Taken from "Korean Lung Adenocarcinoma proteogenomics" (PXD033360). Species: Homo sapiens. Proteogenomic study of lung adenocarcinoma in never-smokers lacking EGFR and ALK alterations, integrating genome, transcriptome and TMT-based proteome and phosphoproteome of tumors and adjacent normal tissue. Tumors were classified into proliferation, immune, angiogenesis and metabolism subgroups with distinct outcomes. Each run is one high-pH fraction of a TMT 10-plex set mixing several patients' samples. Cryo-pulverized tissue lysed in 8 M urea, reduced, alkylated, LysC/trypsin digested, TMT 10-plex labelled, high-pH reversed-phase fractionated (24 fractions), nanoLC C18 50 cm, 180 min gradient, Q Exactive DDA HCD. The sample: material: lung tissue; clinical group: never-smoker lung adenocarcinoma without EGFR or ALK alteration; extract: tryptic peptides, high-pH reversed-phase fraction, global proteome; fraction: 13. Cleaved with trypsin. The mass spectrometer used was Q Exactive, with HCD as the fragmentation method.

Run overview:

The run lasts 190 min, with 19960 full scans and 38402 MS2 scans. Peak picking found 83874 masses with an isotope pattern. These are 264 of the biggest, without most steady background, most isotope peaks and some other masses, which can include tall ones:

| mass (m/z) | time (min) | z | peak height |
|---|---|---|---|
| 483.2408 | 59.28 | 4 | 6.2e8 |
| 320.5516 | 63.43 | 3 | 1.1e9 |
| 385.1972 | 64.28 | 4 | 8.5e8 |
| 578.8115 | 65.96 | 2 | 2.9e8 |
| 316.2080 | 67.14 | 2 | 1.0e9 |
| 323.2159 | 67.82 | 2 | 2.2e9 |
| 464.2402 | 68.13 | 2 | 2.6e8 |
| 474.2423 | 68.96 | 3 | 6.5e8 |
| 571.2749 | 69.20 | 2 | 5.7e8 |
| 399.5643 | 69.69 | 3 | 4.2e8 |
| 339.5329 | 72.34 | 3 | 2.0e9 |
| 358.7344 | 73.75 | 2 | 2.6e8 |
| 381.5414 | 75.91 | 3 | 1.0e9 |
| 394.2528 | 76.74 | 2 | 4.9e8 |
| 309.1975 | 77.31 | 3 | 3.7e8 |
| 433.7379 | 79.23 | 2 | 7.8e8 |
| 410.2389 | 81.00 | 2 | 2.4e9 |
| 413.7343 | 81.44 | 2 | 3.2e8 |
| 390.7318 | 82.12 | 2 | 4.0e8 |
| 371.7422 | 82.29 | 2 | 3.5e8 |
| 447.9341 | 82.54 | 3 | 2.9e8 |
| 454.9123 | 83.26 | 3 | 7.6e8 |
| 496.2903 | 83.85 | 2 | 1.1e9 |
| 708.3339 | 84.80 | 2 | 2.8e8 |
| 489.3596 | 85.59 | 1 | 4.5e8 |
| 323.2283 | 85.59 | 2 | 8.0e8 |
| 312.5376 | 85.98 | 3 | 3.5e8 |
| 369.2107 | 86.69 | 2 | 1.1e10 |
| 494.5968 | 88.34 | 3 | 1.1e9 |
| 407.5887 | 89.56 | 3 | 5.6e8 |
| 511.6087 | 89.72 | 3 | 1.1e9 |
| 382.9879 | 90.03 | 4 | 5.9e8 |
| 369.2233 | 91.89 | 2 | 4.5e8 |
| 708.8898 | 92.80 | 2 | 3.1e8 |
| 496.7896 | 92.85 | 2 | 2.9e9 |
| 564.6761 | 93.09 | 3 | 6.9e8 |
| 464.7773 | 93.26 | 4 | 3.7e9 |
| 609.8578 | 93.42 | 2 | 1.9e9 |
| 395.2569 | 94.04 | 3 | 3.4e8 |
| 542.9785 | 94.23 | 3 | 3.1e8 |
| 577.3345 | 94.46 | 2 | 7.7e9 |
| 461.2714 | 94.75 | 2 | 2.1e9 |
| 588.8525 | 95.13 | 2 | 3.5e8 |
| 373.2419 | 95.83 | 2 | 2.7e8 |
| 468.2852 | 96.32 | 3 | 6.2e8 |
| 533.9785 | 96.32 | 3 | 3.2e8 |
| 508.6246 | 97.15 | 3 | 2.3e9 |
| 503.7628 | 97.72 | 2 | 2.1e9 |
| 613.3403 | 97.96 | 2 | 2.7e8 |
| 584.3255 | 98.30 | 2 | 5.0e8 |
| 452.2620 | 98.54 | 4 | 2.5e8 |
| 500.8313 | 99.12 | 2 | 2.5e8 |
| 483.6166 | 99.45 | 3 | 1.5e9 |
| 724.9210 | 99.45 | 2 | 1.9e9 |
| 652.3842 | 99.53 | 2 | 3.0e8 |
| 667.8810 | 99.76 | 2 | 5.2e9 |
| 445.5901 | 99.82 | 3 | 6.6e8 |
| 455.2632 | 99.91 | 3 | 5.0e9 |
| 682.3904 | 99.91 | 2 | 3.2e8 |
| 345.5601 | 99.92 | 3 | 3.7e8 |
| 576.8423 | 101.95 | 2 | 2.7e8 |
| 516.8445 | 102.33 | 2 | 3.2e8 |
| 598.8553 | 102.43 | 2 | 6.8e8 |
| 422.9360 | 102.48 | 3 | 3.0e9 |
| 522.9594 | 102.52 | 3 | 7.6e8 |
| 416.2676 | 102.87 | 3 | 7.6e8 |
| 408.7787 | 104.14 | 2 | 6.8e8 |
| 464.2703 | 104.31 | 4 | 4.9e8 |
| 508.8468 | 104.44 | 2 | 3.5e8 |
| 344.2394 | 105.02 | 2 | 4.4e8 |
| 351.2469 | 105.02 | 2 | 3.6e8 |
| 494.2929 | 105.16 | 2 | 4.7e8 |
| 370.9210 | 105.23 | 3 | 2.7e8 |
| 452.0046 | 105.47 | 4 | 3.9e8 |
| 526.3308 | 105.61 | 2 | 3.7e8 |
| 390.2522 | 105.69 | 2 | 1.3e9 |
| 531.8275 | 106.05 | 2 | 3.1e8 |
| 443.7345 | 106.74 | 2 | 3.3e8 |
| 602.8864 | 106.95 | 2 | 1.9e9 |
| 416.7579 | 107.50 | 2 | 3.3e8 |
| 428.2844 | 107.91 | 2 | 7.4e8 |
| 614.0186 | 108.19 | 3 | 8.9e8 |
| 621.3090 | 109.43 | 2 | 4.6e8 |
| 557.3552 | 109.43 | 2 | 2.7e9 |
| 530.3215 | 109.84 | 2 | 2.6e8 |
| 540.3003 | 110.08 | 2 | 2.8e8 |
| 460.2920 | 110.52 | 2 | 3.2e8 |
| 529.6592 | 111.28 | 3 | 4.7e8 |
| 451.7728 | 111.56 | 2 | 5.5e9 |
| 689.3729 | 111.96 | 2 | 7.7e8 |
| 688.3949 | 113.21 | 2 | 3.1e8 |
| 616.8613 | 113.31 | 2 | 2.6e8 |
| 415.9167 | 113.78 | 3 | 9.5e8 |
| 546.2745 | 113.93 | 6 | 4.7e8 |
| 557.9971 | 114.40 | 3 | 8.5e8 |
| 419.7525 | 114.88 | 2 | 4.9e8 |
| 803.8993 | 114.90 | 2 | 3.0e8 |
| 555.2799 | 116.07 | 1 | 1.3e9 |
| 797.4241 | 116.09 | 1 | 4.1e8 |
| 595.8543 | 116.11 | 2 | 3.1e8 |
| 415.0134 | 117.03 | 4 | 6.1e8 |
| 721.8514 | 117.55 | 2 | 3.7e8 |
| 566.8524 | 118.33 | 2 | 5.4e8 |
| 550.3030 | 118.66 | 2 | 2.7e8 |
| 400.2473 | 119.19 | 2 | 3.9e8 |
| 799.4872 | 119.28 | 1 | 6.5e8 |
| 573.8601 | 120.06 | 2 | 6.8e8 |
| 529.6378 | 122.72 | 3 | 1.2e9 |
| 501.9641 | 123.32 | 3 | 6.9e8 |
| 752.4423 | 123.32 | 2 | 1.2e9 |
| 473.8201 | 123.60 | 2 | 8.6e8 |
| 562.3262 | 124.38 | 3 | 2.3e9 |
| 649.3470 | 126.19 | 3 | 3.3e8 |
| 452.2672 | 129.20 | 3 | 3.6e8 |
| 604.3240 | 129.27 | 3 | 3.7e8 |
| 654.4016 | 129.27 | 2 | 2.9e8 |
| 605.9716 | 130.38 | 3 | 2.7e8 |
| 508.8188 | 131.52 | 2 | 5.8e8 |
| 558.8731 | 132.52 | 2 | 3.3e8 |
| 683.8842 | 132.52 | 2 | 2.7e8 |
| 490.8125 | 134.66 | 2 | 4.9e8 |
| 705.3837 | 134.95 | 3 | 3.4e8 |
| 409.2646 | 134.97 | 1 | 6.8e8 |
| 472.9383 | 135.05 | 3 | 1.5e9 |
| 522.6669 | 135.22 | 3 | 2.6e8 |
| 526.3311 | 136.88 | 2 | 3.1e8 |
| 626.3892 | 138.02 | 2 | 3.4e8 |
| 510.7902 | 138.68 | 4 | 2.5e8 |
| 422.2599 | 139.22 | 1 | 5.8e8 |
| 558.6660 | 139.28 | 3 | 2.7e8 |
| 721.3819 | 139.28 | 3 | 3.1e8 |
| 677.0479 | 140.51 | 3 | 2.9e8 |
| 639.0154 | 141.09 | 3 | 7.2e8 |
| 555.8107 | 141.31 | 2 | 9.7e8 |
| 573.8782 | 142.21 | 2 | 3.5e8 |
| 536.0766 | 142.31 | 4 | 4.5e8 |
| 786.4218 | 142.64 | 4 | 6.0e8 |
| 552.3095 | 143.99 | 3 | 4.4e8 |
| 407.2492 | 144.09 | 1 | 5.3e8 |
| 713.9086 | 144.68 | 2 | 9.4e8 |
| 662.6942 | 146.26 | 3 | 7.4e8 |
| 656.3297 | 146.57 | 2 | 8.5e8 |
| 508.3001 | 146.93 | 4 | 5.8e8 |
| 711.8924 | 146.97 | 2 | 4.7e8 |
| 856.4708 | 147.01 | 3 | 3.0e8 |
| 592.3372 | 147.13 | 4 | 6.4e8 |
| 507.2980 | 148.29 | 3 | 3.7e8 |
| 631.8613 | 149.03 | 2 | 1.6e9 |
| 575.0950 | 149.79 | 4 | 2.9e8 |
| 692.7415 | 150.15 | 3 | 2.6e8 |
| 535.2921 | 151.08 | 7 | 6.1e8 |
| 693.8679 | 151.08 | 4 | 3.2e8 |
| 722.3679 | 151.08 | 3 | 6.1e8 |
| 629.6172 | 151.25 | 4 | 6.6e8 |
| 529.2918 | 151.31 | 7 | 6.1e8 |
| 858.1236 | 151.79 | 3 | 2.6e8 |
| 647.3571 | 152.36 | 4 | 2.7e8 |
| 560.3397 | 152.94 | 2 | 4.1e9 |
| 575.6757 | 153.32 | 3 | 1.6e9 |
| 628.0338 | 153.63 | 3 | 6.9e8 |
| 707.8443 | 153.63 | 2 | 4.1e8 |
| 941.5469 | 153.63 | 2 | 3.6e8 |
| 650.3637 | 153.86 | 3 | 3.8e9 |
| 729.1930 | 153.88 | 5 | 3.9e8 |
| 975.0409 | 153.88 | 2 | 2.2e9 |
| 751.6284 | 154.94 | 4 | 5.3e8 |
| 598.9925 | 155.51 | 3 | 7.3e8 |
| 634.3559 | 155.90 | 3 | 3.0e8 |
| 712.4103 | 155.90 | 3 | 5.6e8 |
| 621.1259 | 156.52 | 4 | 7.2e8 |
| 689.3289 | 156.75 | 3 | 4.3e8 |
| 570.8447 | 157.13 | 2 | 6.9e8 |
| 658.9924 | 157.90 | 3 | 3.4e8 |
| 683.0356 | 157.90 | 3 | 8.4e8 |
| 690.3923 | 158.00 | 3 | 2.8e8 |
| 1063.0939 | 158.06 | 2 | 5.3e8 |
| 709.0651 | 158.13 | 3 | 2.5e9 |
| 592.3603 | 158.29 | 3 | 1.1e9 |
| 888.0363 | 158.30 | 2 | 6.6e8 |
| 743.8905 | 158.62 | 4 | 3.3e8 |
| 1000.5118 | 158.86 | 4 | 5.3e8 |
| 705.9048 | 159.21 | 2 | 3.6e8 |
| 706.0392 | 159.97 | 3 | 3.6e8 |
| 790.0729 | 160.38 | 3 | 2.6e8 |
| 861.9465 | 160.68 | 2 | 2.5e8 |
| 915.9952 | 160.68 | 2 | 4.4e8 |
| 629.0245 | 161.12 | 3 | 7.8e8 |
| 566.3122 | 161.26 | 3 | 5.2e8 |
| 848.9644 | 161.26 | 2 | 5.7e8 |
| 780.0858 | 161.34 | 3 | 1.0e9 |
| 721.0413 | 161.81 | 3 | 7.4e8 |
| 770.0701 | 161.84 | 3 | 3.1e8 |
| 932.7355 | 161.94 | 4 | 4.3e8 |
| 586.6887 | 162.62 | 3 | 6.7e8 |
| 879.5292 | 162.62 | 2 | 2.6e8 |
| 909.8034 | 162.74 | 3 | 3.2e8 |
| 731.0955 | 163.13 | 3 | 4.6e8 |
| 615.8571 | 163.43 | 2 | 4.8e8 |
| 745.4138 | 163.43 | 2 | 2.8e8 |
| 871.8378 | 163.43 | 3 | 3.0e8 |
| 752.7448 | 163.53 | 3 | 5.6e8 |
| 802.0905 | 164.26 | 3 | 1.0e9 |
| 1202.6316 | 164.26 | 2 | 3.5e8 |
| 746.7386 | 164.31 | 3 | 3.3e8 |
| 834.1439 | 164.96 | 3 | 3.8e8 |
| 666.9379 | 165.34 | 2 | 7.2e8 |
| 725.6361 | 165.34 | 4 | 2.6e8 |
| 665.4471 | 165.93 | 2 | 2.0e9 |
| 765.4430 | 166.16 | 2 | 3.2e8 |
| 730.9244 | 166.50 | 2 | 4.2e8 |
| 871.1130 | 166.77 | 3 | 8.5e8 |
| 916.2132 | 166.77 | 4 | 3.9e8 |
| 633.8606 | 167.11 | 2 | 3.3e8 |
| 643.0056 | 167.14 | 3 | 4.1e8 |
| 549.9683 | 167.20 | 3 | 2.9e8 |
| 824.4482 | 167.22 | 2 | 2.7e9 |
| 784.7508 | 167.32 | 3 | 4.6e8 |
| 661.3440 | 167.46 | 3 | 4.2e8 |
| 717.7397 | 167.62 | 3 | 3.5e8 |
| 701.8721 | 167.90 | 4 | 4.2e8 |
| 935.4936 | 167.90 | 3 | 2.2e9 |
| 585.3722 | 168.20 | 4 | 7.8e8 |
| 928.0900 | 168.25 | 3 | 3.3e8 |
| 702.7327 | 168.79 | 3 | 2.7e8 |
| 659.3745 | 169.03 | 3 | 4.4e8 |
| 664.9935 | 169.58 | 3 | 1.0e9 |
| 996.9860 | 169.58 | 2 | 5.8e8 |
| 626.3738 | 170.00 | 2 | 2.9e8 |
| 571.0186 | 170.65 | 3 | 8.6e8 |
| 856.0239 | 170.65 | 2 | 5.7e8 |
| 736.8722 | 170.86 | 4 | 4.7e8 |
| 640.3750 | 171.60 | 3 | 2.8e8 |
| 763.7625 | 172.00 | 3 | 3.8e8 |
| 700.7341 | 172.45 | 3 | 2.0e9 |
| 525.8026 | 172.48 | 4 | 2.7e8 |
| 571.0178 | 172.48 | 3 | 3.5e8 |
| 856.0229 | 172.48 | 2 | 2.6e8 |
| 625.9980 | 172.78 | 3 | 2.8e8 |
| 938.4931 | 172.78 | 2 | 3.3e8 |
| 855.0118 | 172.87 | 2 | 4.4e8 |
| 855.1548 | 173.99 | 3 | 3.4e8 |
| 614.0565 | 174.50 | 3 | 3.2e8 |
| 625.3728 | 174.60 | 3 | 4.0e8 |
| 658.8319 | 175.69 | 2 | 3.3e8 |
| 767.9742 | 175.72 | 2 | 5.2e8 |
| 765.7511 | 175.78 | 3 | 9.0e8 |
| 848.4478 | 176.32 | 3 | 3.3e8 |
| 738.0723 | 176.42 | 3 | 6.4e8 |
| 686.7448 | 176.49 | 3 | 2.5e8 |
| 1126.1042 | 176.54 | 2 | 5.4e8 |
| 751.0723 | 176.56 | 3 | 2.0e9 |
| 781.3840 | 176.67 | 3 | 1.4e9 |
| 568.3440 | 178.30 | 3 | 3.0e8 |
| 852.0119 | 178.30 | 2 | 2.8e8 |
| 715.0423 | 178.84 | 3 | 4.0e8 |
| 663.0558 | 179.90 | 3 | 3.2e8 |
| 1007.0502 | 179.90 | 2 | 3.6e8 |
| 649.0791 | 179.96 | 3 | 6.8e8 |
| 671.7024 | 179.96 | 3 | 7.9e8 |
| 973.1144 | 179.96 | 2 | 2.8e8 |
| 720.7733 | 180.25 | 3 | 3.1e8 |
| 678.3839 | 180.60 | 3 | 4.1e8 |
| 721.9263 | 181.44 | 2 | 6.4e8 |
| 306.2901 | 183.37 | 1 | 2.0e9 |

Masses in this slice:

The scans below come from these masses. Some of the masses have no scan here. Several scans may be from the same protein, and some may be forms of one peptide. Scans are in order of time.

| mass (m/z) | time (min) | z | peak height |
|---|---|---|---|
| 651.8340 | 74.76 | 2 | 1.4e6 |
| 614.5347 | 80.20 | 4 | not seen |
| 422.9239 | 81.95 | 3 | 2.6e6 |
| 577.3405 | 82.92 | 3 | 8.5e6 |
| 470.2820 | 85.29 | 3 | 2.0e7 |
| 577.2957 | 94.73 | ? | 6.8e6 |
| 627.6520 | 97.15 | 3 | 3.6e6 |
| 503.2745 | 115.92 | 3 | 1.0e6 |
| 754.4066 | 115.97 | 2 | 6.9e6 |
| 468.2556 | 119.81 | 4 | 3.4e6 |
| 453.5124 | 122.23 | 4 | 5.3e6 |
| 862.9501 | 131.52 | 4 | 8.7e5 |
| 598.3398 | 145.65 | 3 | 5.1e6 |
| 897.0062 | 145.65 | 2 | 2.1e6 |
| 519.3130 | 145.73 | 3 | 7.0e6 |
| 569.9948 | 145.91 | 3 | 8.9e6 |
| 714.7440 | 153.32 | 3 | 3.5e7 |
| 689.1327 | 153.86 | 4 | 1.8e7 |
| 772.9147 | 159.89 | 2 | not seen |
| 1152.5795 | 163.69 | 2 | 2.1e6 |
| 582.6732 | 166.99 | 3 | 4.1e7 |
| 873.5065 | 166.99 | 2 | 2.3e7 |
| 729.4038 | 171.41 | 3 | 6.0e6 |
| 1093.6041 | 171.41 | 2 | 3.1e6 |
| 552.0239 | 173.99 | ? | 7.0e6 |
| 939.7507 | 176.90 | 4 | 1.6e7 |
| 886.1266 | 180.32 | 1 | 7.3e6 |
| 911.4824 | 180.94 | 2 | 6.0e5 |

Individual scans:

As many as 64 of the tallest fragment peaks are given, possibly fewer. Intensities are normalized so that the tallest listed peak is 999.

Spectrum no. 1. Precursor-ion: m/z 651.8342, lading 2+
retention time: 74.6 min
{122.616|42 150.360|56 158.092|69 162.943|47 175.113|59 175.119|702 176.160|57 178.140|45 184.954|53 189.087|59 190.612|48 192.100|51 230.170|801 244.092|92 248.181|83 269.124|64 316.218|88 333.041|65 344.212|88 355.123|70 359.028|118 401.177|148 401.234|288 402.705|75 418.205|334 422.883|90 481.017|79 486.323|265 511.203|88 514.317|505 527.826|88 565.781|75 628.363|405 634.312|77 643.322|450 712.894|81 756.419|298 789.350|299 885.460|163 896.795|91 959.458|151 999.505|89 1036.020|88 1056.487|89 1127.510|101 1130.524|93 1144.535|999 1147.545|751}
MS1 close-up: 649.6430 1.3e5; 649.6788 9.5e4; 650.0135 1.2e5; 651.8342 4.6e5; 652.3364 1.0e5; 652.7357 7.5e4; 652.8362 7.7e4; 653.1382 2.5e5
Best match: (+229.16)-NGLNQENER [99%]
Matched peaks:
ion	m/z
y1+	175.119
y3+	418.205
y6+	789.350
y8+	959.458
b1+	344.212
b2+	401.234
b3+	514.317
b4+	628.363
b5+	756.419
b6+	885.460
b7+	999.505
y1-NH3+	158.092
y3-NH3+	401.177
a1+	316.218
a3+	486.323
precursor-NH3++	643.322
internal EN	244.092
tag ion	230.170

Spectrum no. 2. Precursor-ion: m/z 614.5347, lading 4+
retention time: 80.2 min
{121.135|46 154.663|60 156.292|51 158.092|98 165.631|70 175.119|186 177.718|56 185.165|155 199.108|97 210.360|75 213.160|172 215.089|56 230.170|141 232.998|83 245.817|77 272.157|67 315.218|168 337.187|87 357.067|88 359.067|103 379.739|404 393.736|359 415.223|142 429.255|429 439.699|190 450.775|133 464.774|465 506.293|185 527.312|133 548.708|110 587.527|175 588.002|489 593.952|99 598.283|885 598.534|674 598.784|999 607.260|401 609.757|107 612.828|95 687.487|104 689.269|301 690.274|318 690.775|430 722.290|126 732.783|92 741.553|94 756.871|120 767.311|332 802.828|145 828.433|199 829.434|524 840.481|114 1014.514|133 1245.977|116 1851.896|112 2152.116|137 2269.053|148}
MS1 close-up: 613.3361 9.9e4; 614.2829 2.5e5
Best match: (+229.16)-RGTIEAAM(+15.99)PEC(+57.02)DRDSGQC(+57.02)R selected as M+1 [90%]
Matched peaks:
ion	m/z
y1+	175.119
y5+	607.260
y6+	722.290
y7++	439.699
y11++	690.274
b5++	393.736
b6++	429.255
b7++	464.774
y1-NH3+	158.092
b3-NH3+	527.312
b6-NH3+	840.481
precursor-CH4SO++++	598.283
tag ion	230.170
precursor-CH4SO++++ isotope	598.534
precursor-CH4SO++++ 2nd isotope	598.784
y11++ isotope	690.775

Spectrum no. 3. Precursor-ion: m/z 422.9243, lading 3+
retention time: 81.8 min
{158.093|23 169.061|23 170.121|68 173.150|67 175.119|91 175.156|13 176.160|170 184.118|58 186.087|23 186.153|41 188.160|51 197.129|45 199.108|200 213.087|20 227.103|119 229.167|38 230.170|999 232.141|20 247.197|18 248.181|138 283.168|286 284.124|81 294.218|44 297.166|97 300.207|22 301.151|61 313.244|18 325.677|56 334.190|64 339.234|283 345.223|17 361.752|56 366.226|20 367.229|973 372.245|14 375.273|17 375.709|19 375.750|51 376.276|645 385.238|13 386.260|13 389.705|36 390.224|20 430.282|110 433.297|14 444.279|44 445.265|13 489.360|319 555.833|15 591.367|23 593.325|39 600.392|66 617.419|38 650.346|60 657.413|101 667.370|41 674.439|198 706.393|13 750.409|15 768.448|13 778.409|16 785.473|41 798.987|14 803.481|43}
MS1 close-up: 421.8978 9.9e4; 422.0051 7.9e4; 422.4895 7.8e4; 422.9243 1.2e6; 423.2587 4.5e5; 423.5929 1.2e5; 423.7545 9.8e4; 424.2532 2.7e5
Best match: (+229.16)-HPEGQLK(+229.16) [95%]
Matched peaks:
ion	m/z
y1+	376.276
y2+	489.360
y3+	617.419
y4+	674.439
y5+	803.481
b1+	367.229
b1++	184.118
b3+	593.325
b3++	297.166
b4+	650.346
b4++	325.677
b5+	778.409
b5++	389.705
y3-NH3+	600.392
y4-NH3+	657.413
y5-H2O+	785.473
a1+	339.234
a5+	750.409
internal GQ-CO	158.093
internal GQ	186.087
internal PE-CO	199.108
internal PE	227.103
internal PEG	284.124
tag ion	230.170

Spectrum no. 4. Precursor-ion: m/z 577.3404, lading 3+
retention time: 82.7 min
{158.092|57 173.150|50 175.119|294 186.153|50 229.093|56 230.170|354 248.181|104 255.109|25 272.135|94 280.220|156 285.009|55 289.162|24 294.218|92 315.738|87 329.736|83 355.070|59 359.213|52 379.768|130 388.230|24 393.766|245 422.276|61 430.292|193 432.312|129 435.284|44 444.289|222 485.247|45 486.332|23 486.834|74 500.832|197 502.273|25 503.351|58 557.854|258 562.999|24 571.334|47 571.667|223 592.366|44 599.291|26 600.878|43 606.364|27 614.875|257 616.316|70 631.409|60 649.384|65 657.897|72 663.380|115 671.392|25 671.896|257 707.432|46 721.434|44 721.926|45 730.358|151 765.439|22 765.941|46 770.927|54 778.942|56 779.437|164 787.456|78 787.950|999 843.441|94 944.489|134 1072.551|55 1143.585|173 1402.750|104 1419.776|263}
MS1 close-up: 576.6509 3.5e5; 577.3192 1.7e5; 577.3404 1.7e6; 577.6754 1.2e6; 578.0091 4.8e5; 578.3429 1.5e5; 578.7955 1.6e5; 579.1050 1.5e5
Best match: (+229.16)-K(+229.16)AQTLNNNVNR [99%]
Matched peaks:
ion	m/z
y1+	175.119
y2+	289.162
y3+	388.230
y4+	502.273
y5+	616.316
y6+	730.358
y7+	843.441
y8+	944.489
y9+	1072.551
y10+	1143.585
b1++	294.218
b2++	329.736
b3++	393.766
b4++	444.289
b5++	500.832
b6++	557.854
b7++	614.875
b8++	671.896
b9++	721.434
y1-NH3+	158.092
y2-NH3+	272.135
y4-NH3+	485.247
y5-NH3+	599.291
b4-H2O++	435.284
b7-NH3++	606.364
b8-NH3++	663.380
precursor-H2O+++	571.334
precursor-NH3+++	571.667
internal NN	229.093
tag ion	230.170

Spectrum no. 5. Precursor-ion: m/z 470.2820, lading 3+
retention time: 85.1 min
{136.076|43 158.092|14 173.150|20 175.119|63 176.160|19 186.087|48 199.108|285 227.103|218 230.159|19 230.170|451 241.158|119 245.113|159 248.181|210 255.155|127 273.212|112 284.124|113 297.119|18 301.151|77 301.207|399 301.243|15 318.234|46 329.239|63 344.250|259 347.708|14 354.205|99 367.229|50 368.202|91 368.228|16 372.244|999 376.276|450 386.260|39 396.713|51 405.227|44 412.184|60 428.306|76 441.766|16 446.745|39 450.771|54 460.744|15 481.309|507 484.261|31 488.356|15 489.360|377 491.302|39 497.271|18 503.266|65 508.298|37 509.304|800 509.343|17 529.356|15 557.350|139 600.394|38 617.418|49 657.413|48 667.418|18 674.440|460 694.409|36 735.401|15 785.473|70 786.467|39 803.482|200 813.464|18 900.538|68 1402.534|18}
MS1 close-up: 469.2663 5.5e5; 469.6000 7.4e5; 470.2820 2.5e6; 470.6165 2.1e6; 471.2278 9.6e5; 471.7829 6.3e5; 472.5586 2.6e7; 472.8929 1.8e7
Relative to scan 3, the neutral mass is about 142.07 Da heavier. Recurring here: scan 3's y1+, y2+, y3+, y4+ and y5+. Moved by the same mass, divided by the ion's charge: that scan's b1+ to 509.304 (b3+ here), b1++ to 255.155 (b3++ here), b3+ to 735.401 (b5+ here), b3++ to 368.202 (b5++ here), b4++ to 396.713 (b6++ here).
Best match: (+229.16)-AAHPEGQLK(+229.16) [99%]
Matched peaks:
ion	m/z
y1+	376.276
y2+	489.360
y3+	617.418
y4+	674.440
y5+	803.482
y6+	900.538
y6++	450.771
b1+	301.207
b2+	372.244
b3+	509.304
b3++	255.155
b5+	735.401
b5++	368.202
b6++	396.713
b7++	460.744
y3-NH3+	600.394
y4-NH3+	657.413
y5-H2O+	785.473
y6-H2O++	441.766
a1+	273.212
a2+	344.250
a3+	481.309
internal GQ-CO	158.092
internal GQ	186.087
internal PE-CO	199.108
internal PE	227.103
internal PEG	284.124
internal PEGQ	412.184
tag ion	230.170

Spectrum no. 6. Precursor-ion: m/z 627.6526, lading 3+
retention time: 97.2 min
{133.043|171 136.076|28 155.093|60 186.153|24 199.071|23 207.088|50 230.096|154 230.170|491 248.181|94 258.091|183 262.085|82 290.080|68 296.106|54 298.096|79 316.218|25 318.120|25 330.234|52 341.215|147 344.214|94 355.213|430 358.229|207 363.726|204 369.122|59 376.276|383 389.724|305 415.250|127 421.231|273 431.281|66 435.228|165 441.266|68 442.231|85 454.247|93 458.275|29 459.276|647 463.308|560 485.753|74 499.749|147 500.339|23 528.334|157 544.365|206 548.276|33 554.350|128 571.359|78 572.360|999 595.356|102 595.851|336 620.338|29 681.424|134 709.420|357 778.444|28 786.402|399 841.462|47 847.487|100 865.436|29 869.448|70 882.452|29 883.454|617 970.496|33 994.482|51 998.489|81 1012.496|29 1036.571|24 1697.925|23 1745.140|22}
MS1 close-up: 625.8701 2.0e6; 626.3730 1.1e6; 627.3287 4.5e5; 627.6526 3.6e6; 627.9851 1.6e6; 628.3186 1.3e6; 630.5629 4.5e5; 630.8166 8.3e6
Best match: (+229.16)-QTIHC(+57.02)EPC(+57.02)YSK(+229.16) [99%]
Matched peaks:
ion	m/z
y1+	376.276
y2+	463.308
y4+	786.402
y5+	883.454
y5++	442.231
y6+	1012.496
b1+	358.229
b2+	459.276
b3+	572.360
b4+	709.420
b4++	355.213
b5+	869.448
b5++	435.228
b6+	998.489
b6++	499.749
b7++	548.276
y5-H2O+	865.436
y6-H2O+	994.482
b2-H2O+	441.266
b3-H2O+	554.350
a1+	330.234
a2+	431.281
a3+	544.365
a4+	681.424
a6+	970.496
internal PC(+57.02)-CO	230.096
internal PC(+57.02)	258.091
internal C(+57.02)E-CO	262.085
internal C(+57.02)E	290.080
internal HC(+57.02)	298.096
imm(C(cam))	133.043
imm(Y)	136.076
tag ion	230.170

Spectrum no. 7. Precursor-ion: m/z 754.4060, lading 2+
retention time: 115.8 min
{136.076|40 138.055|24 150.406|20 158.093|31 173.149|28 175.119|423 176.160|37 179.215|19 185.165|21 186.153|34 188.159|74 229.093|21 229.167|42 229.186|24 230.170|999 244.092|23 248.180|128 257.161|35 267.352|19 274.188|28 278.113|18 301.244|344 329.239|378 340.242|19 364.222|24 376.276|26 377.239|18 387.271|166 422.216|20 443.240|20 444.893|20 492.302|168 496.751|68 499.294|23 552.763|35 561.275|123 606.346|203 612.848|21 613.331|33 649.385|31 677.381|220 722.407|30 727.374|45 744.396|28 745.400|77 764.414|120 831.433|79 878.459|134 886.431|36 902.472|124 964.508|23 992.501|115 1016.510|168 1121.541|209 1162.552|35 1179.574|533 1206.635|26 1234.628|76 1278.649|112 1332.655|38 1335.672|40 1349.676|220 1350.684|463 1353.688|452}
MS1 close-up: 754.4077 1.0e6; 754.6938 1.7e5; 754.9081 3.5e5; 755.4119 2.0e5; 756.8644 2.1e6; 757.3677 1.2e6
Best match: (+229.16)-VYNASNNELVR [99%]
Matched peaks:
ion	m/z
y1+	175.119
y2+	274.188
y3+	387.271
y6+	744.396
y7+	831.433
y8+	902.472
y9+	1016.510
y10+	1179.574
b1+	329.239
b2+	492.302
b3+	606.346
b4+	677.381
b5+	764.414
b6+	878.459
b7+	992.501
b8+	1121.541
b9+	1234.628
y1-NH3+	158.093
y2-NH3+	257.161
y5-NH3+	613.331
y6-NH3+	727.374
y10-NH3+	1162.552
a1+	301.244
a4+	649.385
a7+	964.508
a9+	1206.635
precursor-H2O++	745.400
internal NN	229.093
internal NE	244.092
internal YN	278.113
imm(Y)	136.076
tag ion	230.170

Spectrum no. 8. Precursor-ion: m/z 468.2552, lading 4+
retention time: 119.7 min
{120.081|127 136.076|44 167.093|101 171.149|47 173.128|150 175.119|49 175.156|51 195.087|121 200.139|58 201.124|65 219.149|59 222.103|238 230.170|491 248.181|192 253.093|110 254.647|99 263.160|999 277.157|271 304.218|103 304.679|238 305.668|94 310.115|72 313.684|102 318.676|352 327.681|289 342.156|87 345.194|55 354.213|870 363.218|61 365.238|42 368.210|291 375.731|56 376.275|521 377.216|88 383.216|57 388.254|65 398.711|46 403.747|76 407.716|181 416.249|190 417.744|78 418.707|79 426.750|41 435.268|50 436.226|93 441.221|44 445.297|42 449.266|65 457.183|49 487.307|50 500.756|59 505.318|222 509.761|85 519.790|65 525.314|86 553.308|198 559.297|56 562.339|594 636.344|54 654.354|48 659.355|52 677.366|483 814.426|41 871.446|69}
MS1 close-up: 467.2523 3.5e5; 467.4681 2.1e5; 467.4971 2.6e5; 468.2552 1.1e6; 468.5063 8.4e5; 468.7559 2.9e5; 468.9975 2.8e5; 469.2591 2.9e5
Best match: (+229.16)-WHTVVFGHDGEK(+229.16) [99%]
Matched peaks:
ion	m/z
y1+	376.275
y2+	505.318
y3+	562.339
y4+	677.366
y5+	814.426
y5++	407.716
y6+	871.446
y6++	436.226
y7++	509.761
y8++	559.297
y10++	659.355
b1+	416.249
b2+	553.308
b2++	277.157
b3+	654.354
b3++	327.681
b4++	377.216
b5++	426.750
y2-H2O+	487.307
y5-H2O++	398.711
y7-H2O++	500.756
b3-H2O+	636.344
b3-H2O++	318.676
b4-H2O++	368.210
b5-H2O++	417.744
b7-H2O++	519.790
a1+	388.254
a2+	525.314
internal GH-CO	167.093
internal TV-CO	173.128
internal GH	195.087
internal TV	201.124
internal HD	253.093
internal GHD	310.115
internal FGH	342.156
internal VFGH	441.221
internal FGHD	457.183
imm(F)	120.081
tag ion	230.170

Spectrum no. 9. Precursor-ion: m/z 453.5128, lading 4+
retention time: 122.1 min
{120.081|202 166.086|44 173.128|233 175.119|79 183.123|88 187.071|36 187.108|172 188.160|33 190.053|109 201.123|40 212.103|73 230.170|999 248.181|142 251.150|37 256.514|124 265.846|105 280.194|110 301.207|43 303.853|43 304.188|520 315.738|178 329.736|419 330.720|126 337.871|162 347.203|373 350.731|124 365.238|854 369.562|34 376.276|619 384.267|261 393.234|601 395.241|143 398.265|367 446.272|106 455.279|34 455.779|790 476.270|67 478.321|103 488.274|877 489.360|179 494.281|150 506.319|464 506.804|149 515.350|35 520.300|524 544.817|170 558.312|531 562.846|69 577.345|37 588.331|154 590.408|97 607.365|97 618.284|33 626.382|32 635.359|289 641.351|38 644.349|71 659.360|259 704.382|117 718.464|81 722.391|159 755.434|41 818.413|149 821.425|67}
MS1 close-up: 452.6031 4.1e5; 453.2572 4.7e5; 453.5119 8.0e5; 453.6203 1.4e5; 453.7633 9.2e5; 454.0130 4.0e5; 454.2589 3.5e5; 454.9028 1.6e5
Best match: (+229.16)-YLESLGEEQRK(+229.16) selected as M+1 [90%]
Matched peaks:
ion	m/z
y1+	376.276
y3++	330.720
y4++	395.241
y6++	488.274
y7++	544.817
y8++	588.331
b1+	393.234
b2+	506.319
b3+	635.359
b4+	722.391
y2-NH3+	515.350
b4-H2O+	704.382
a1+	365.238
a2+	478.321
a3+	607.365
tag ion	230.170

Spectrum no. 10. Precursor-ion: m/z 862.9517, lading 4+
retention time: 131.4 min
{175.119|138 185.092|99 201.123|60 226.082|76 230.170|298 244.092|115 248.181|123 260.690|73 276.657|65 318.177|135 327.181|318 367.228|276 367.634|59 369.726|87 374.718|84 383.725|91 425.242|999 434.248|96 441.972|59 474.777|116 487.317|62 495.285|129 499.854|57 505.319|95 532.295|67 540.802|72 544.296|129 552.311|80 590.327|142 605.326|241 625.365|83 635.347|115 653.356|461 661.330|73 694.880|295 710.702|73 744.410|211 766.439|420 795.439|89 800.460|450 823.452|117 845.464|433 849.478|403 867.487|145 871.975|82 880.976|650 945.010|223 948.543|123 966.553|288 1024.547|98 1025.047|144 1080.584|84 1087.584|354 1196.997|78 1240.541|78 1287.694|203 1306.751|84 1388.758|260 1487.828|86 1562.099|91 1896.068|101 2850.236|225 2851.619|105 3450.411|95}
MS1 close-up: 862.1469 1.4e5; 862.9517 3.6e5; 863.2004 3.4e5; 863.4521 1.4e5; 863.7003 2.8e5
Best match: (+229.16)-HQGTITVNEEGTQATTVTTVGFM(+15.99)PLSTQVR [90%]
Matched peaks:
ion	m/z
y1+	175.119
y5+	590.327
y7+	800.460
b1+	367.228
b2+	495.285
b3+	552.311
b3++	276.657
b4+	653.356
b4++	327.181
b5+	766.439
b5++	383.725
b6+	867.487
b6++	434.248
b7+	966.553
b8++	540.802
b9++	605.326
y10-CH4SO+	1087.584
y13-CH4SO+	1388.758
b4-H2O+	635.347
b4-H2O++	318.177
b5-H2O++	374.718
b6-H2O+	849.478
b6-H2O++	425.242
b7-H2O+	948.543
b7-H2O++	474.777
b8-NH3++	532.295
b10-NH3++	661.330
a4+	625.365
internal TV	201.123
internal NE-H2O	226.082
internal NE	244.092
tag ion	230.170

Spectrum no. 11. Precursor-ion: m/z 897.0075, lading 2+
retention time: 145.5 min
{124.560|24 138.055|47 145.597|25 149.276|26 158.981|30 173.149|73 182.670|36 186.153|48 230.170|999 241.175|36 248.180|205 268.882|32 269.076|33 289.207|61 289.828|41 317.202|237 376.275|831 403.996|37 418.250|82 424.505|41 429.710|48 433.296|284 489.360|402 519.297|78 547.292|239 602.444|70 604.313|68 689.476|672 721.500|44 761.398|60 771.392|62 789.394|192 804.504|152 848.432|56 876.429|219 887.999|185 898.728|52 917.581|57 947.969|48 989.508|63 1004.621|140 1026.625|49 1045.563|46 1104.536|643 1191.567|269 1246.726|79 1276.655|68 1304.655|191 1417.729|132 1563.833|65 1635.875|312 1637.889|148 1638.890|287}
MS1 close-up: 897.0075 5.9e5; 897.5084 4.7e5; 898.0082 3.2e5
Best match: (+229.16)-STEGGQSLDSLIK(+229.16) [99%]
Matched peaks:
ion	m/z
y1+	376.275
y2+	489.360
y3+	602.444
y4+	689.476
y5+	804.504
y6+	917.581
y7+	1004.621
y10+	1246.726
b1+	317.202
b2+	418.250
b3+	547.292
b4+	604.313
b6+	789.394
b7+	876.429
b8+	989.508
b9+	1104.536
b10+	1191.567
b11+	1304.655
b12+	1417.729
a1+	289.207
a3+	519.297
a6+	761.398
a7+	848.432
a11+	1276.655
precursor-H2O++	887.999
tag ion	230.170

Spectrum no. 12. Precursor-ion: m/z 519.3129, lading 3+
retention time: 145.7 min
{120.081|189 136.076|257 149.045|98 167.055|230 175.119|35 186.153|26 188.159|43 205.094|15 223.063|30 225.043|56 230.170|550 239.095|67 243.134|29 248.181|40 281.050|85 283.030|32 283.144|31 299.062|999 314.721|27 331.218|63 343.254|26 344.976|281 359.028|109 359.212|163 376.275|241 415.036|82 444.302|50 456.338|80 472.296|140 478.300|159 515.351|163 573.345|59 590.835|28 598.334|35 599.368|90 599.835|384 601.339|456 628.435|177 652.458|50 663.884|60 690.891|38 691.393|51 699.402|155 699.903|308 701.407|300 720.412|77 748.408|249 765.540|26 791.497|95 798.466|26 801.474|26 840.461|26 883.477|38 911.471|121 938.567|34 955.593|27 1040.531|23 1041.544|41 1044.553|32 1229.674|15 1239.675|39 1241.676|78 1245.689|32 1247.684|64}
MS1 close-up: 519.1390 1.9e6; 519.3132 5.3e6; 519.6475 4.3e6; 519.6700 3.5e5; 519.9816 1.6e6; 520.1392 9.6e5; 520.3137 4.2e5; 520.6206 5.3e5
Best match: (+229.16)-ELEFYLRK(+229.16) [99%]
Matched peaks:
ion	m/z
y1+	376.275
y5+	955.593
y5++	478.300
y7++	599.368
b1+	359.212
b2+	472.296
b3+	601.339
b4+	748.408
b5+	911.471
b7++	590.835
y2-NH3+	515.351
y3-NH3+	628.435
y3-NH3++	314.721
y4-NH3+	791.497
y5-NH3+	938.567
a1+	331.218
a2+	444.302
a3+	573.345
a4+	720.412
a5+	883.477
imm(F)	120.081
imm(Y)	136.076
tag ion	230.170

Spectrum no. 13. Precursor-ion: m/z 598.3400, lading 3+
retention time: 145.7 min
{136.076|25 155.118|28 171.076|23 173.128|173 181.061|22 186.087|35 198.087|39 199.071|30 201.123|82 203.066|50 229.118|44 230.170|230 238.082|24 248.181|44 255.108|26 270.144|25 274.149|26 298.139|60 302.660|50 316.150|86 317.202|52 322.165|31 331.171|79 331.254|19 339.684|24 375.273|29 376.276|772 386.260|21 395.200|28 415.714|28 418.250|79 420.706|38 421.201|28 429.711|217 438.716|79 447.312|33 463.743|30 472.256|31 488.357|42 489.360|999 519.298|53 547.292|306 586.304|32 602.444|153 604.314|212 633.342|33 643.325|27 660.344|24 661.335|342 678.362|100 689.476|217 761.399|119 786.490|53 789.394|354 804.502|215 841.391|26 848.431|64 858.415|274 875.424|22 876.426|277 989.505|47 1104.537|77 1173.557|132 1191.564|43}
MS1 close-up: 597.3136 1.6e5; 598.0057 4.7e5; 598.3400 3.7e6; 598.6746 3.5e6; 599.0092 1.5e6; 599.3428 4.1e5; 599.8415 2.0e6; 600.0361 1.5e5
Same neutral mass as scan 11, in a different charge state and at about the same time. Recurring here: scan 11's b8+, b9+, b10+, y1+, y2+, y3+, y4+ and y5+.
Best match: (+229.16)-STEGGQSLDSLIK(+229.16) [99%]
Matched peaks:
ion	m/z
y1+	376.276
y2+	489.360
y3+	602.444
y4+	689.476
y5+	804.502
b1+	317.202
b2+	418.250
b3+	547.292
b4+	604.314
b5+	661.335
b6+	789.394
b7+	876.426
b8+	989.505
b9+	1104.537
b10+	1191.564
y5-H2O+	786.490
b4-H2O+	586.304
b5-H2O+	643.325
b7-H2O+	858.415
b10-H2O+	1173.557
a3+	519.298
a5+	633.342
a6+	761.399
a7+	848.431
internal SL-CO	173.128
internal GQ	186.087
internal SL	201.123
internal DS	203.066
internal LD	229.118
internal SLD-H2O	298.139
internal SLD	316.150
tag ion	230.170

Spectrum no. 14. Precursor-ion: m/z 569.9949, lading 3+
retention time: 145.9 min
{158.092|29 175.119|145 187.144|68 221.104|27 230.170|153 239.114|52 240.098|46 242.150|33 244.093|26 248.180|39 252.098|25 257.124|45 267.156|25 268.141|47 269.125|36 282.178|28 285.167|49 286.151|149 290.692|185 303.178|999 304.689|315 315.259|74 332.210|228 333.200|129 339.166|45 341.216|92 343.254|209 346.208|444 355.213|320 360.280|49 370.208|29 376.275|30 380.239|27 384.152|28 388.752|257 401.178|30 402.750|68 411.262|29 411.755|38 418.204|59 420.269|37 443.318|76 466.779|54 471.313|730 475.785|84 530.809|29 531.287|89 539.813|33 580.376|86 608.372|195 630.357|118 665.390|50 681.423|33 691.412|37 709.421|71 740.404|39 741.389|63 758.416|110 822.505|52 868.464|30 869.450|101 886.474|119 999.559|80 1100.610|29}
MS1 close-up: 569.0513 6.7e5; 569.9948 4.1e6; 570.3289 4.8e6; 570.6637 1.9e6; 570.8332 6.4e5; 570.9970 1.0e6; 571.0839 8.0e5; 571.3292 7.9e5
Best match: (+229.16)-LQHTLQQVLDQR [99%]
Matched peaks:
ion	m/z
y1+	175.119
y2+	303.178
y3+	418.204
y4+	531.287
y5+	630.357
y6+	758.416
y7+	886.474
y8+	999.559
y9+	1100.610
b1+	343.254
b2+	471.313
b3+	608.372
b3++	304.689
b4+	709.421
b4++	355.213
b5+	822.505
b5++	411.755
b6++	475.785
b7++	539.813
y1-NH3+	158.092
y2-H2O+	285.167
y2-NH3+	286.151
y3-NH3+	401.178
y6-H2O+	740.404
y6-NH3+	741.389
y7-H2O+	868.464
y7-NH3+	869.450
b4-H2O+	691.412
b4-H2O++	346.208
b5-H2O++	402.750
b6-H2O++	466.779
b7-H2O++	530.809
a1+	315.259
a2+	443.318
a3+	580.376
a4+	681.423
internal HT-H2O	221.104
internal HT	239.114
internal LQ	242.150
internal DQ	244.093
internal QQ	257.124
internal QVL	341.216
internal LQQ	370.208
tag ion	230.170

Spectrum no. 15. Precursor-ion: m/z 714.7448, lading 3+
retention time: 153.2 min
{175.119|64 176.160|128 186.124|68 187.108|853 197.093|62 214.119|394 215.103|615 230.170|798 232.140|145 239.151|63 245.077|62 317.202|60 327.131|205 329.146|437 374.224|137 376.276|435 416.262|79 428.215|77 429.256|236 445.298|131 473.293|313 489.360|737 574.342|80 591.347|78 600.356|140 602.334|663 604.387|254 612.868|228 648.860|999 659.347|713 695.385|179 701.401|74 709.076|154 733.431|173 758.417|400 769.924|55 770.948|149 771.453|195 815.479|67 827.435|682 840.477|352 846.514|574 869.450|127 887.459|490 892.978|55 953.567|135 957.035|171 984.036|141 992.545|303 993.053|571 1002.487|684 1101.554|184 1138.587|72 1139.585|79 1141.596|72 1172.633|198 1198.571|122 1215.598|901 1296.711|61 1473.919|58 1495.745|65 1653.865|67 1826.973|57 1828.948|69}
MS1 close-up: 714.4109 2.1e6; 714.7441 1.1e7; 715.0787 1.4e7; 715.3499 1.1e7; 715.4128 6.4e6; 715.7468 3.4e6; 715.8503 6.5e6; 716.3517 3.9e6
Best match: (+229.16)-SGVEVRLPNDLEDLK(+229.16) [99%]
Matched peaks:
ion	m/z
y1+	376.276
y2+	489.360
y3+	604.387
y4+	733.431
y5+	846.514
y8+	1172.633
y11++	770.948
b1+	317.202
b2+	374.224
b3+	473.293
b4+	602.334
b5+	701.401
b6++	429.256
b9++	591.347
b10+	1296.711
b10++	648.860
b12++	769.924
b13+	1653.865
b13++	827.435
b6-NH3+	840.477
b7-NH3+	953.567
a3+	445.298
a4+	574.342
precursor-NH3+++	709.076
internal PND	327.131
tag ion	230.170
y11++ isotope	771.453

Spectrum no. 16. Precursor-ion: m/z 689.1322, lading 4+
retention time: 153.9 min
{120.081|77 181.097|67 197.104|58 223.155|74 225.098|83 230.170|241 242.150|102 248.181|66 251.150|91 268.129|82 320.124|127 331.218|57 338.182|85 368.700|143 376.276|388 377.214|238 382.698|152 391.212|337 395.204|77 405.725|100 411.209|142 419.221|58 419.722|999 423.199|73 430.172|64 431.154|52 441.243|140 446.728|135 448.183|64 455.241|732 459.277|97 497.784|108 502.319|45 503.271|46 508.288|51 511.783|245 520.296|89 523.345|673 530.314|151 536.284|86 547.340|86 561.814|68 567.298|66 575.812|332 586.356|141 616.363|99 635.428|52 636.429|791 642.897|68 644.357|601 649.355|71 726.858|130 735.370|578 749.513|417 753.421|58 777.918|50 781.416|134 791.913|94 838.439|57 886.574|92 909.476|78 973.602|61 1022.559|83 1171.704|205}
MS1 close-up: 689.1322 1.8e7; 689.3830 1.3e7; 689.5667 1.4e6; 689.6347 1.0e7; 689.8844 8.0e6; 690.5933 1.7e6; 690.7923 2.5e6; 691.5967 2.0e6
Best match: (+229.16)-TQANHGALQFGDIPTSHLLFK(+229.16) [99%]
Matched peaks:
ion	m/z
y1+	376.276
y2+	523.345
y3+	636.429
y4+	749.513
y5+	886.574
y6+	973.602
y8+	1171.704
y8++	586.356
y9++	642.897
b1+	331.218
b2+	459.277
b3+	530.314
b4+	644.357
b5+	781.416
b5++	391.212
b6+	838.439
b6++	419.722
b7+	909.476
b7++	455.241
b8+	1022.559
b8++	511.783
b9++	575.812
b12++	735.370
b13++	791.913
b5-NH3++	382.698
b6-NH3++	411.209
b7-NH3++	446.728
b8-NH3++	503.271
b9-NH3++	567.298
b12-NH3++	726.858
a3+	502.319
a4+	616.363
a5+	753.421
internal SH-CO	197.104
internal HL-CO	223.155
internal SH	225.098
internal LQ	242.150
internal HL	251.150
internal FGD	320.124
internal SHL	338.182
internal PTSH	423.199
internal QFGD	448.183
internal PTSHL	536.284
imm(F)	120.081
tag ion	230.170

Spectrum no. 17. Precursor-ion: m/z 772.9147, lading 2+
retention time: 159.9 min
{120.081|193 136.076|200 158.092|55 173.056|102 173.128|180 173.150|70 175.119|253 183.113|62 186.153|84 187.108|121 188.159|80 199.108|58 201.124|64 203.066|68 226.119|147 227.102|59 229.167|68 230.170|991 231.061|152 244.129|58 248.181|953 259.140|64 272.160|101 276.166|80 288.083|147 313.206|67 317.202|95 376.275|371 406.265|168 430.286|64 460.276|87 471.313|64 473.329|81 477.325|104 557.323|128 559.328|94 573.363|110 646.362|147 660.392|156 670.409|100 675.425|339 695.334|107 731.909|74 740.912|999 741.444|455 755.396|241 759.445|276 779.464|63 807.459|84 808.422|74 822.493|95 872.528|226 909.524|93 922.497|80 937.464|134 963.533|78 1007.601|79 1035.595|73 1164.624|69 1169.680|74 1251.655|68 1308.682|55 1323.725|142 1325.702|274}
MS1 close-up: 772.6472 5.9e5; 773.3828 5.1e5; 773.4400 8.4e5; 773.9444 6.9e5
Best match: (+229.16)-SLESLIYM(+15.99)STR [99%]
Matched peaks:
ion	m/z
y1+	175.119
y2+	276.166
b1+	317.202
b2+	430.286
b3+	559.328
b4+	646.362
b5+	759.445
b6+	872.528
b7+	1035.595
y1-NH3+	158.092
y2-NH3+	259.140
y8-CH4SO+	922.497
b8-H2O+	1164.624
b9-H2O+	1251.655
a7+	1007.601
precursor-CH4SO++	740.912
imm(Y)	136.076
tag ion	230.170
Likely also present: (+229.16)-M(+15.99)FLSFPTTK(+229.16) [z=2] - y1+ 376.275, y2+ 477.325, y4+ 675.425, y5+ 822.493, y6+ 909.524, y8+ 1169.680

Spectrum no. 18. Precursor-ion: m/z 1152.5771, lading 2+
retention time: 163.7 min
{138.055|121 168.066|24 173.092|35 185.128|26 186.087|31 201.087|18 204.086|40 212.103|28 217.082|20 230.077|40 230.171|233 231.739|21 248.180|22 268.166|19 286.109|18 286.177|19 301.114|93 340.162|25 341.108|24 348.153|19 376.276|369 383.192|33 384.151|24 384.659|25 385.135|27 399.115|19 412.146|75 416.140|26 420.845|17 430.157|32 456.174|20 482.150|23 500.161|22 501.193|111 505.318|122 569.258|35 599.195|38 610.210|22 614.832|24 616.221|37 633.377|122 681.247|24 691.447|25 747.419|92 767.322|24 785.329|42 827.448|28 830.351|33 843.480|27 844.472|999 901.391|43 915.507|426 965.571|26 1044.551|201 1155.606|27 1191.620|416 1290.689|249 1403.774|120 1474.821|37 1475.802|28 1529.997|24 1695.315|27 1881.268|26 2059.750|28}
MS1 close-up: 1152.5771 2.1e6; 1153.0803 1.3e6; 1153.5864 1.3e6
Best match: AEDNADTLALVFEAPNQEK(+229.16) [99%]
Matched peaks:
ion	m/z
y1+	376.276
y2+	505.318
y3+	633.377
y4+	747.419
y5+	844.472
y6+	915.507
y7+	1044.551
y8+	1191.620
y9+	1290.689
y10+	1403.774
y11+	1474.821
b2+	201.087
b4+	430.157
b5+	501.193
b6+	616.221
b8+	830.351
b9+	901.391
y5-NH3+	827.448
b4-H2O+	412.146
b6-NH3+	599.195
a2+	173.092
internal LA	185.128
internal NA	186.087
internal PN	212.103
internal DT	217.082
internal DN	230.077
internal TLA-H2O	268.166
internal TLA	286.177
internal DNA	301.114
internal PNQ	340.162
internal FEA	348.153
internal DNAD	416.140
tag ion	230.171

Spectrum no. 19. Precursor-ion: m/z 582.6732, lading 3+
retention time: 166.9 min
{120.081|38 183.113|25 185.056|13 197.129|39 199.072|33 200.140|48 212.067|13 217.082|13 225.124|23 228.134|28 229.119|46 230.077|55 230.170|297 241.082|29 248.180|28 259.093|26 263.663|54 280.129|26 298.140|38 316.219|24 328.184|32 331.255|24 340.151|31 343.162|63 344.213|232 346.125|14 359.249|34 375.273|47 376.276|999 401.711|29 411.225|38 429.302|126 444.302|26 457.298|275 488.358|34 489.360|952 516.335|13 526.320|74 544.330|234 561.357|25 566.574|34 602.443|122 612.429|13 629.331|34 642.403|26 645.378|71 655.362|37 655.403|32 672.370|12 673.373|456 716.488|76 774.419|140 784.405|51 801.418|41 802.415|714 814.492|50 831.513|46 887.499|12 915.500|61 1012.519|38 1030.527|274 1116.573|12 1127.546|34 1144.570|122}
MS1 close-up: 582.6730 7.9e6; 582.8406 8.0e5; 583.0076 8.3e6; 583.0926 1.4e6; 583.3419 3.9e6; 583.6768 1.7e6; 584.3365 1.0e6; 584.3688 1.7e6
Best match: (+229.16)-NISEELDNLIK(+229.16) [99%]
Matched peaks:
ion	m/z
y1+	376.276
y2+	489.360
y3+	602.443
y4+	716.488
y5+	831.513
b1+	344.213
b2+	457.298
b3+	544.330
b4+	673.373
b5+	802.415
b6+	915.500
b7+	1030.527
b8+	1144.570
y1-NH3+	359.249
y5-NH3+	814.492
b3-H2O+	526.320
b4-H2O+	655.362
b5-H2O+	784.405
b7-H2O+	1012.519
b8-NH3+	1127.546
a1+	316.219
a2+	429.302
a3+	516.335
a4+	645.378
a5+	774.419
a6+	887.499
a8+	1116.573
internal SE-H2O	199.072
internal NL-CO	200.140
internal SE	217.082
internal NL	228.134
internal LD	229.119
internal DN	230.077
internal EE-H2O	241.082
internal EE	259.093
internal LDN	343.162
internal SEE	346.125
tag ion	230.170

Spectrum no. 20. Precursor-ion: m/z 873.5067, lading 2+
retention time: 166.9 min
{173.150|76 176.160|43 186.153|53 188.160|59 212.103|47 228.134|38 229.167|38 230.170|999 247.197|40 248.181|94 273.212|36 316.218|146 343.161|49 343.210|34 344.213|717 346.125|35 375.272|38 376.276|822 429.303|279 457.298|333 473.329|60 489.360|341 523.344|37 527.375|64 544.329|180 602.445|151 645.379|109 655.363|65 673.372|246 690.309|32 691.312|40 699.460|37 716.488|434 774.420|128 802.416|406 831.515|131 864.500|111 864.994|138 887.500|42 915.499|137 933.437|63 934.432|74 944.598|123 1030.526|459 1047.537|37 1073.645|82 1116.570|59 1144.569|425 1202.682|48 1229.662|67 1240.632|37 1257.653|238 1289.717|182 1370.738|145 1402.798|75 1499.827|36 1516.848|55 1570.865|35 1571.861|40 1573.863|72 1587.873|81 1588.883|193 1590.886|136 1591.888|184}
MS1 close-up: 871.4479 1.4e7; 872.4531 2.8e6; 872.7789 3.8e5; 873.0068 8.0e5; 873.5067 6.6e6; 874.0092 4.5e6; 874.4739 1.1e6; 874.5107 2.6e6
The same neutral mass as scan 19, at another charge and at about the same time. Shared peaks include scan 19's b6+, b7+, b8+, y1+, y2+, y3+, y4+ and y5+.
Best match: (+229.16)-NISEELDNLIK(+229.16) [99%]
Matched peaks:
ion	m/z
y1+	376.276
y2+	489.360
y3+	602.445
y4+	716.488
y5+	831.515
y6+	944.598
y7+	1073.645
y8+	1202.682
y9+	1289.717
y10+	1402.798
b1+	344.213
b2+	457.298
b3+	544.329
b4+	673.372
b5+	802.416
b6+	915.499
b7+	1030.526
b8+	1144.569
b9+	1257.653
b10+	1370.738
y4-NH3+	699.460
b4-H2O+	655.363
b9-NH3+	1240.632
a1+	316.218
a2+	429.303
a4+	645.379
a5+	774.420
a6+	887.500
a8+	1116.570
a9+	1229.662
precursor-H2O++	864.500
precursor-NH3++	864.994
internal NL	228.134
internal LDN	343.161
internal SEE	346.125
tag ion	230.170

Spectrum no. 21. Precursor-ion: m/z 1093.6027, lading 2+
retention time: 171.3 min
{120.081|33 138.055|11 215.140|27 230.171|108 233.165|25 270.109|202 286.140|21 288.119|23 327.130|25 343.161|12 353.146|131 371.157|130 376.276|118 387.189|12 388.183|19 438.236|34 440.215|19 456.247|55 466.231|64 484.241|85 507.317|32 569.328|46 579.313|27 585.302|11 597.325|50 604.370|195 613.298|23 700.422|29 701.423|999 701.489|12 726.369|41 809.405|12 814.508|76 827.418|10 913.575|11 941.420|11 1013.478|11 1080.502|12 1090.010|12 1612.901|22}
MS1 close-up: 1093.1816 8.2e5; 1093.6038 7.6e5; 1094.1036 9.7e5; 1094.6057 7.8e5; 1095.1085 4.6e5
Best match: IFPGDTILETGEVIPPMK(+229.16) [90%]
Matched peaks:
ion	m/z
y1+	376.276
y2+	507.317
y3+	604.370
y4+	701.423
y5+	814.508
y6+	913.575
b6-H2O+	613.298
a2+	233.165
internal TI	215.140
internal PGD	270.109
internal GEV	286.140
internal ETG	288.119
internal PGDT	371.157
internal GDTI	387.189
internal PGDTI	484.241
internal PGDTIL	597.325
imm(F)	120.081
tag ion	230.171

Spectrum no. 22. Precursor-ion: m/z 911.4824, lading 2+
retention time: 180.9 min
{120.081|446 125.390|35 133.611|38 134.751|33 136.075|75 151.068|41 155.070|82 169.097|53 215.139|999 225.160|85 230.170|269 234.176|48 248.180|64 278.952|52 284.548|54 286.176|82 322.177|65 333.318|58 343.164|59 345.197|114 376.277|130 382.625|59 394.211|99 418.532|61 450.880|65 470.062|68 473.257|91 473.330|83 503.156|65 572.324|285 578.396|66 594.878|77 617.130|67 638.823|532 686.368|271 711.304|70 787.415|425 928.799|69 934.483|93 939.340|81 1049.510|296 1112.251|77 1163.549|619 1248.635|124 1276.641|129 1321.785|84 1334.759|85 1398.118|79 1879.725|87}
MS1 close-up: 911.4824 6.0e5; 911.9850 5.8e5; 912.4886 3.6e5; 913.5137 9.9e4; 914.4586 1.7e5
Best match: (+229.16)-DQVNTFDNIFIAPV [99%]
Matched peaks:
ion	m/z
y2+	215.139
y3+	286.176
b1+	345.197
b2+	473.257
b3+	572.324
b4+	686.368
b5+	787.415
b6+	934.483
b7+	1049.510
b8+	1163.549
b9+	1276.641
a9+	1248.635
internal AP	169.097
imm(F)	120.081
tag ion	230.170

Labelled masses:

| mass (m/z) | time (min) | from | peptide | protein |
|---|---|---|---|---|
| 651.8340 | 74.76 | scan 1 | (+229.16)-NGLNQENER | LAMA3 |
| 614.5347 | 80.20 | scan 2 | (+229.16)-RGTIEAAM(+15.99)PEC(+57.02)DRDSGQC(+57.02)R selected as M+1 | LAMA3 |
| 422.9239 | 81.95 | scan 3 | (+229.16)-HPEGQLK(+229.16) | NUCB1 (or a close relative) |
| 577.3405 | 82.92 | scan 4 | (+229.16)-K(+229.16)AQTLNNNVNR | LAMA3 |
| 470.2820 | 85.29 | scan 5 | (+229.16)-AAHPEGQLK(+229.16) | NUCB1 |
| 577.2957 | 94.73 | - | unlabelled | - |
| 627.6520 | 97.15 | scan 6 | (+229.16)-QTIHC(+57.02)EPC(+57.02)YSK(+229.16) | SCEL |
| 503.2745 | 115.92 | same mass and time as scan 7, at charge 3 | (+229.16)-VYNASNNELVR | RPS8 |
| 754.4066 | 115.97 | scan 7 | (+229.16)-VYNASNNELVR | RPS8 |
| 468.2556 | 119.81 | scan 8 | (+229.16)-WHTVVFGHDGEK(+229.16) | LAMA3 |
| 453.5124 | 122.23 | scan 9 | (+229.16)-YLESLGEEQRK(+229.16) selected as M+1 | NUCB1 |
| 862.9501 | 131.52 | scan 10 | (+229.16)-HQGTITVNEEGTQATTVTTVGFM(+15.99)PLSTQVR | SERPIND1 |
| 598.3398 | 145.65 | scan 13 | (+229.16)-STEGGQSLDSLIK(+229.16) | SCEL |
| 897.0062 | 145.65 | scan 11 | (+229.16)-STEGGQSLDSLIK(+229.16) | SCEL |
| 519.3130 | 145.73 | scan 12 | (+229.16)-ELEFYLRK(+229.16) | RPS8 |
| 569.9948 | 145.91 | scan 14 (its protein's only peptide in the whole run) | (+229.16)-LQHTLQQVLDQR | DFFA (rests on one peptide) |
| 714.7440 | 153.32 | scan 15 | (+229.16)-SGVEVRLPNDLEDLK(+229.16) | LAMA3 |
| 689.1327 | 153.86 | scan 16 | (+229.16)-TQANHGALQFGDIPTSHLLFK(+229.16) | LAMA3 |
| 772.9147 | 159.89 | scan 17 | (+229.16)-SLESLIYM(+15.99)STR | SCEL |
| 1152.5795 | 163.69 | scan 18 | AEDNADTLALVFEAPNQEK(+229.16) | PCNA |
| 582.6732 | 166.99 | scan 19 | (+229.16)-NISEELDNLIK(+229.16) | a variant or close relative of SCEL |
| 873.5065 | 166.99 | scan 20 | (+229.16)-NISEELDNLIK(+229.16) | a variant or close relative of SCEL |
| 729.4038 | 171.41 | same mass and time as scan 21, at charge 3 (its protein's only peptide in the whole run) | IFPGDTILETGEVIPPMK(+229.16) | NDUFB6 (rests on one peptide) |
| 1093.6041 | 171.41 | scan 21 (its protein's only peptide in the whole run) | IFPGDTILETGEVIPPMK(+229.16) | NDUFB6 (rests on one peptide) |
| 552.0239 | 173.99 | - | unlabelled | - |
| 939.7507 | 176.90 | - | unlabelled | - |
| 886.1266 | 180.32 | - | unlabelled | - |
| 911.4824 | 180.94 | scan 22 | (+229.16)-DQVNTFDNIFIAPV | SERPIND1 |

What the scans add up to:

- Scans 1, 2, 4, 8, 15 and 16: 6 peptides of Laminin subunit alpha-3 (LAMA3, Q16787). These scans cover residues 1361-1379, 1915-1925, 2053-2061, 2397-2411, 2980-3000 and 3068-3079 of its 3333 residues.
- Scans 3, 5 and 9: 3 peptides of Nucleobindin-1 (NUCB1, Q02818). These scans cover residues 190-200 and 413-421 of its 461 residues. 1 of the peptides could also come from a close relative.
- Scans 6, 11, 13, 17, 19 and 20: 4 peptides of Sciellin (SCEL, O95171) or of its close relatives.
- Scans 7 and 12: 2 peptides of Small ribosomal subunit protein eS8 (RPS8, P62241). These scans cover residues 82-92 and 194-201 of its 208 residues.
- Scans 10 and 22: 2 peptides of Heparin cofactor 2 (SERPIND1, P05546). These scans cover residues 143-156 and 439-468 of its 499 residues.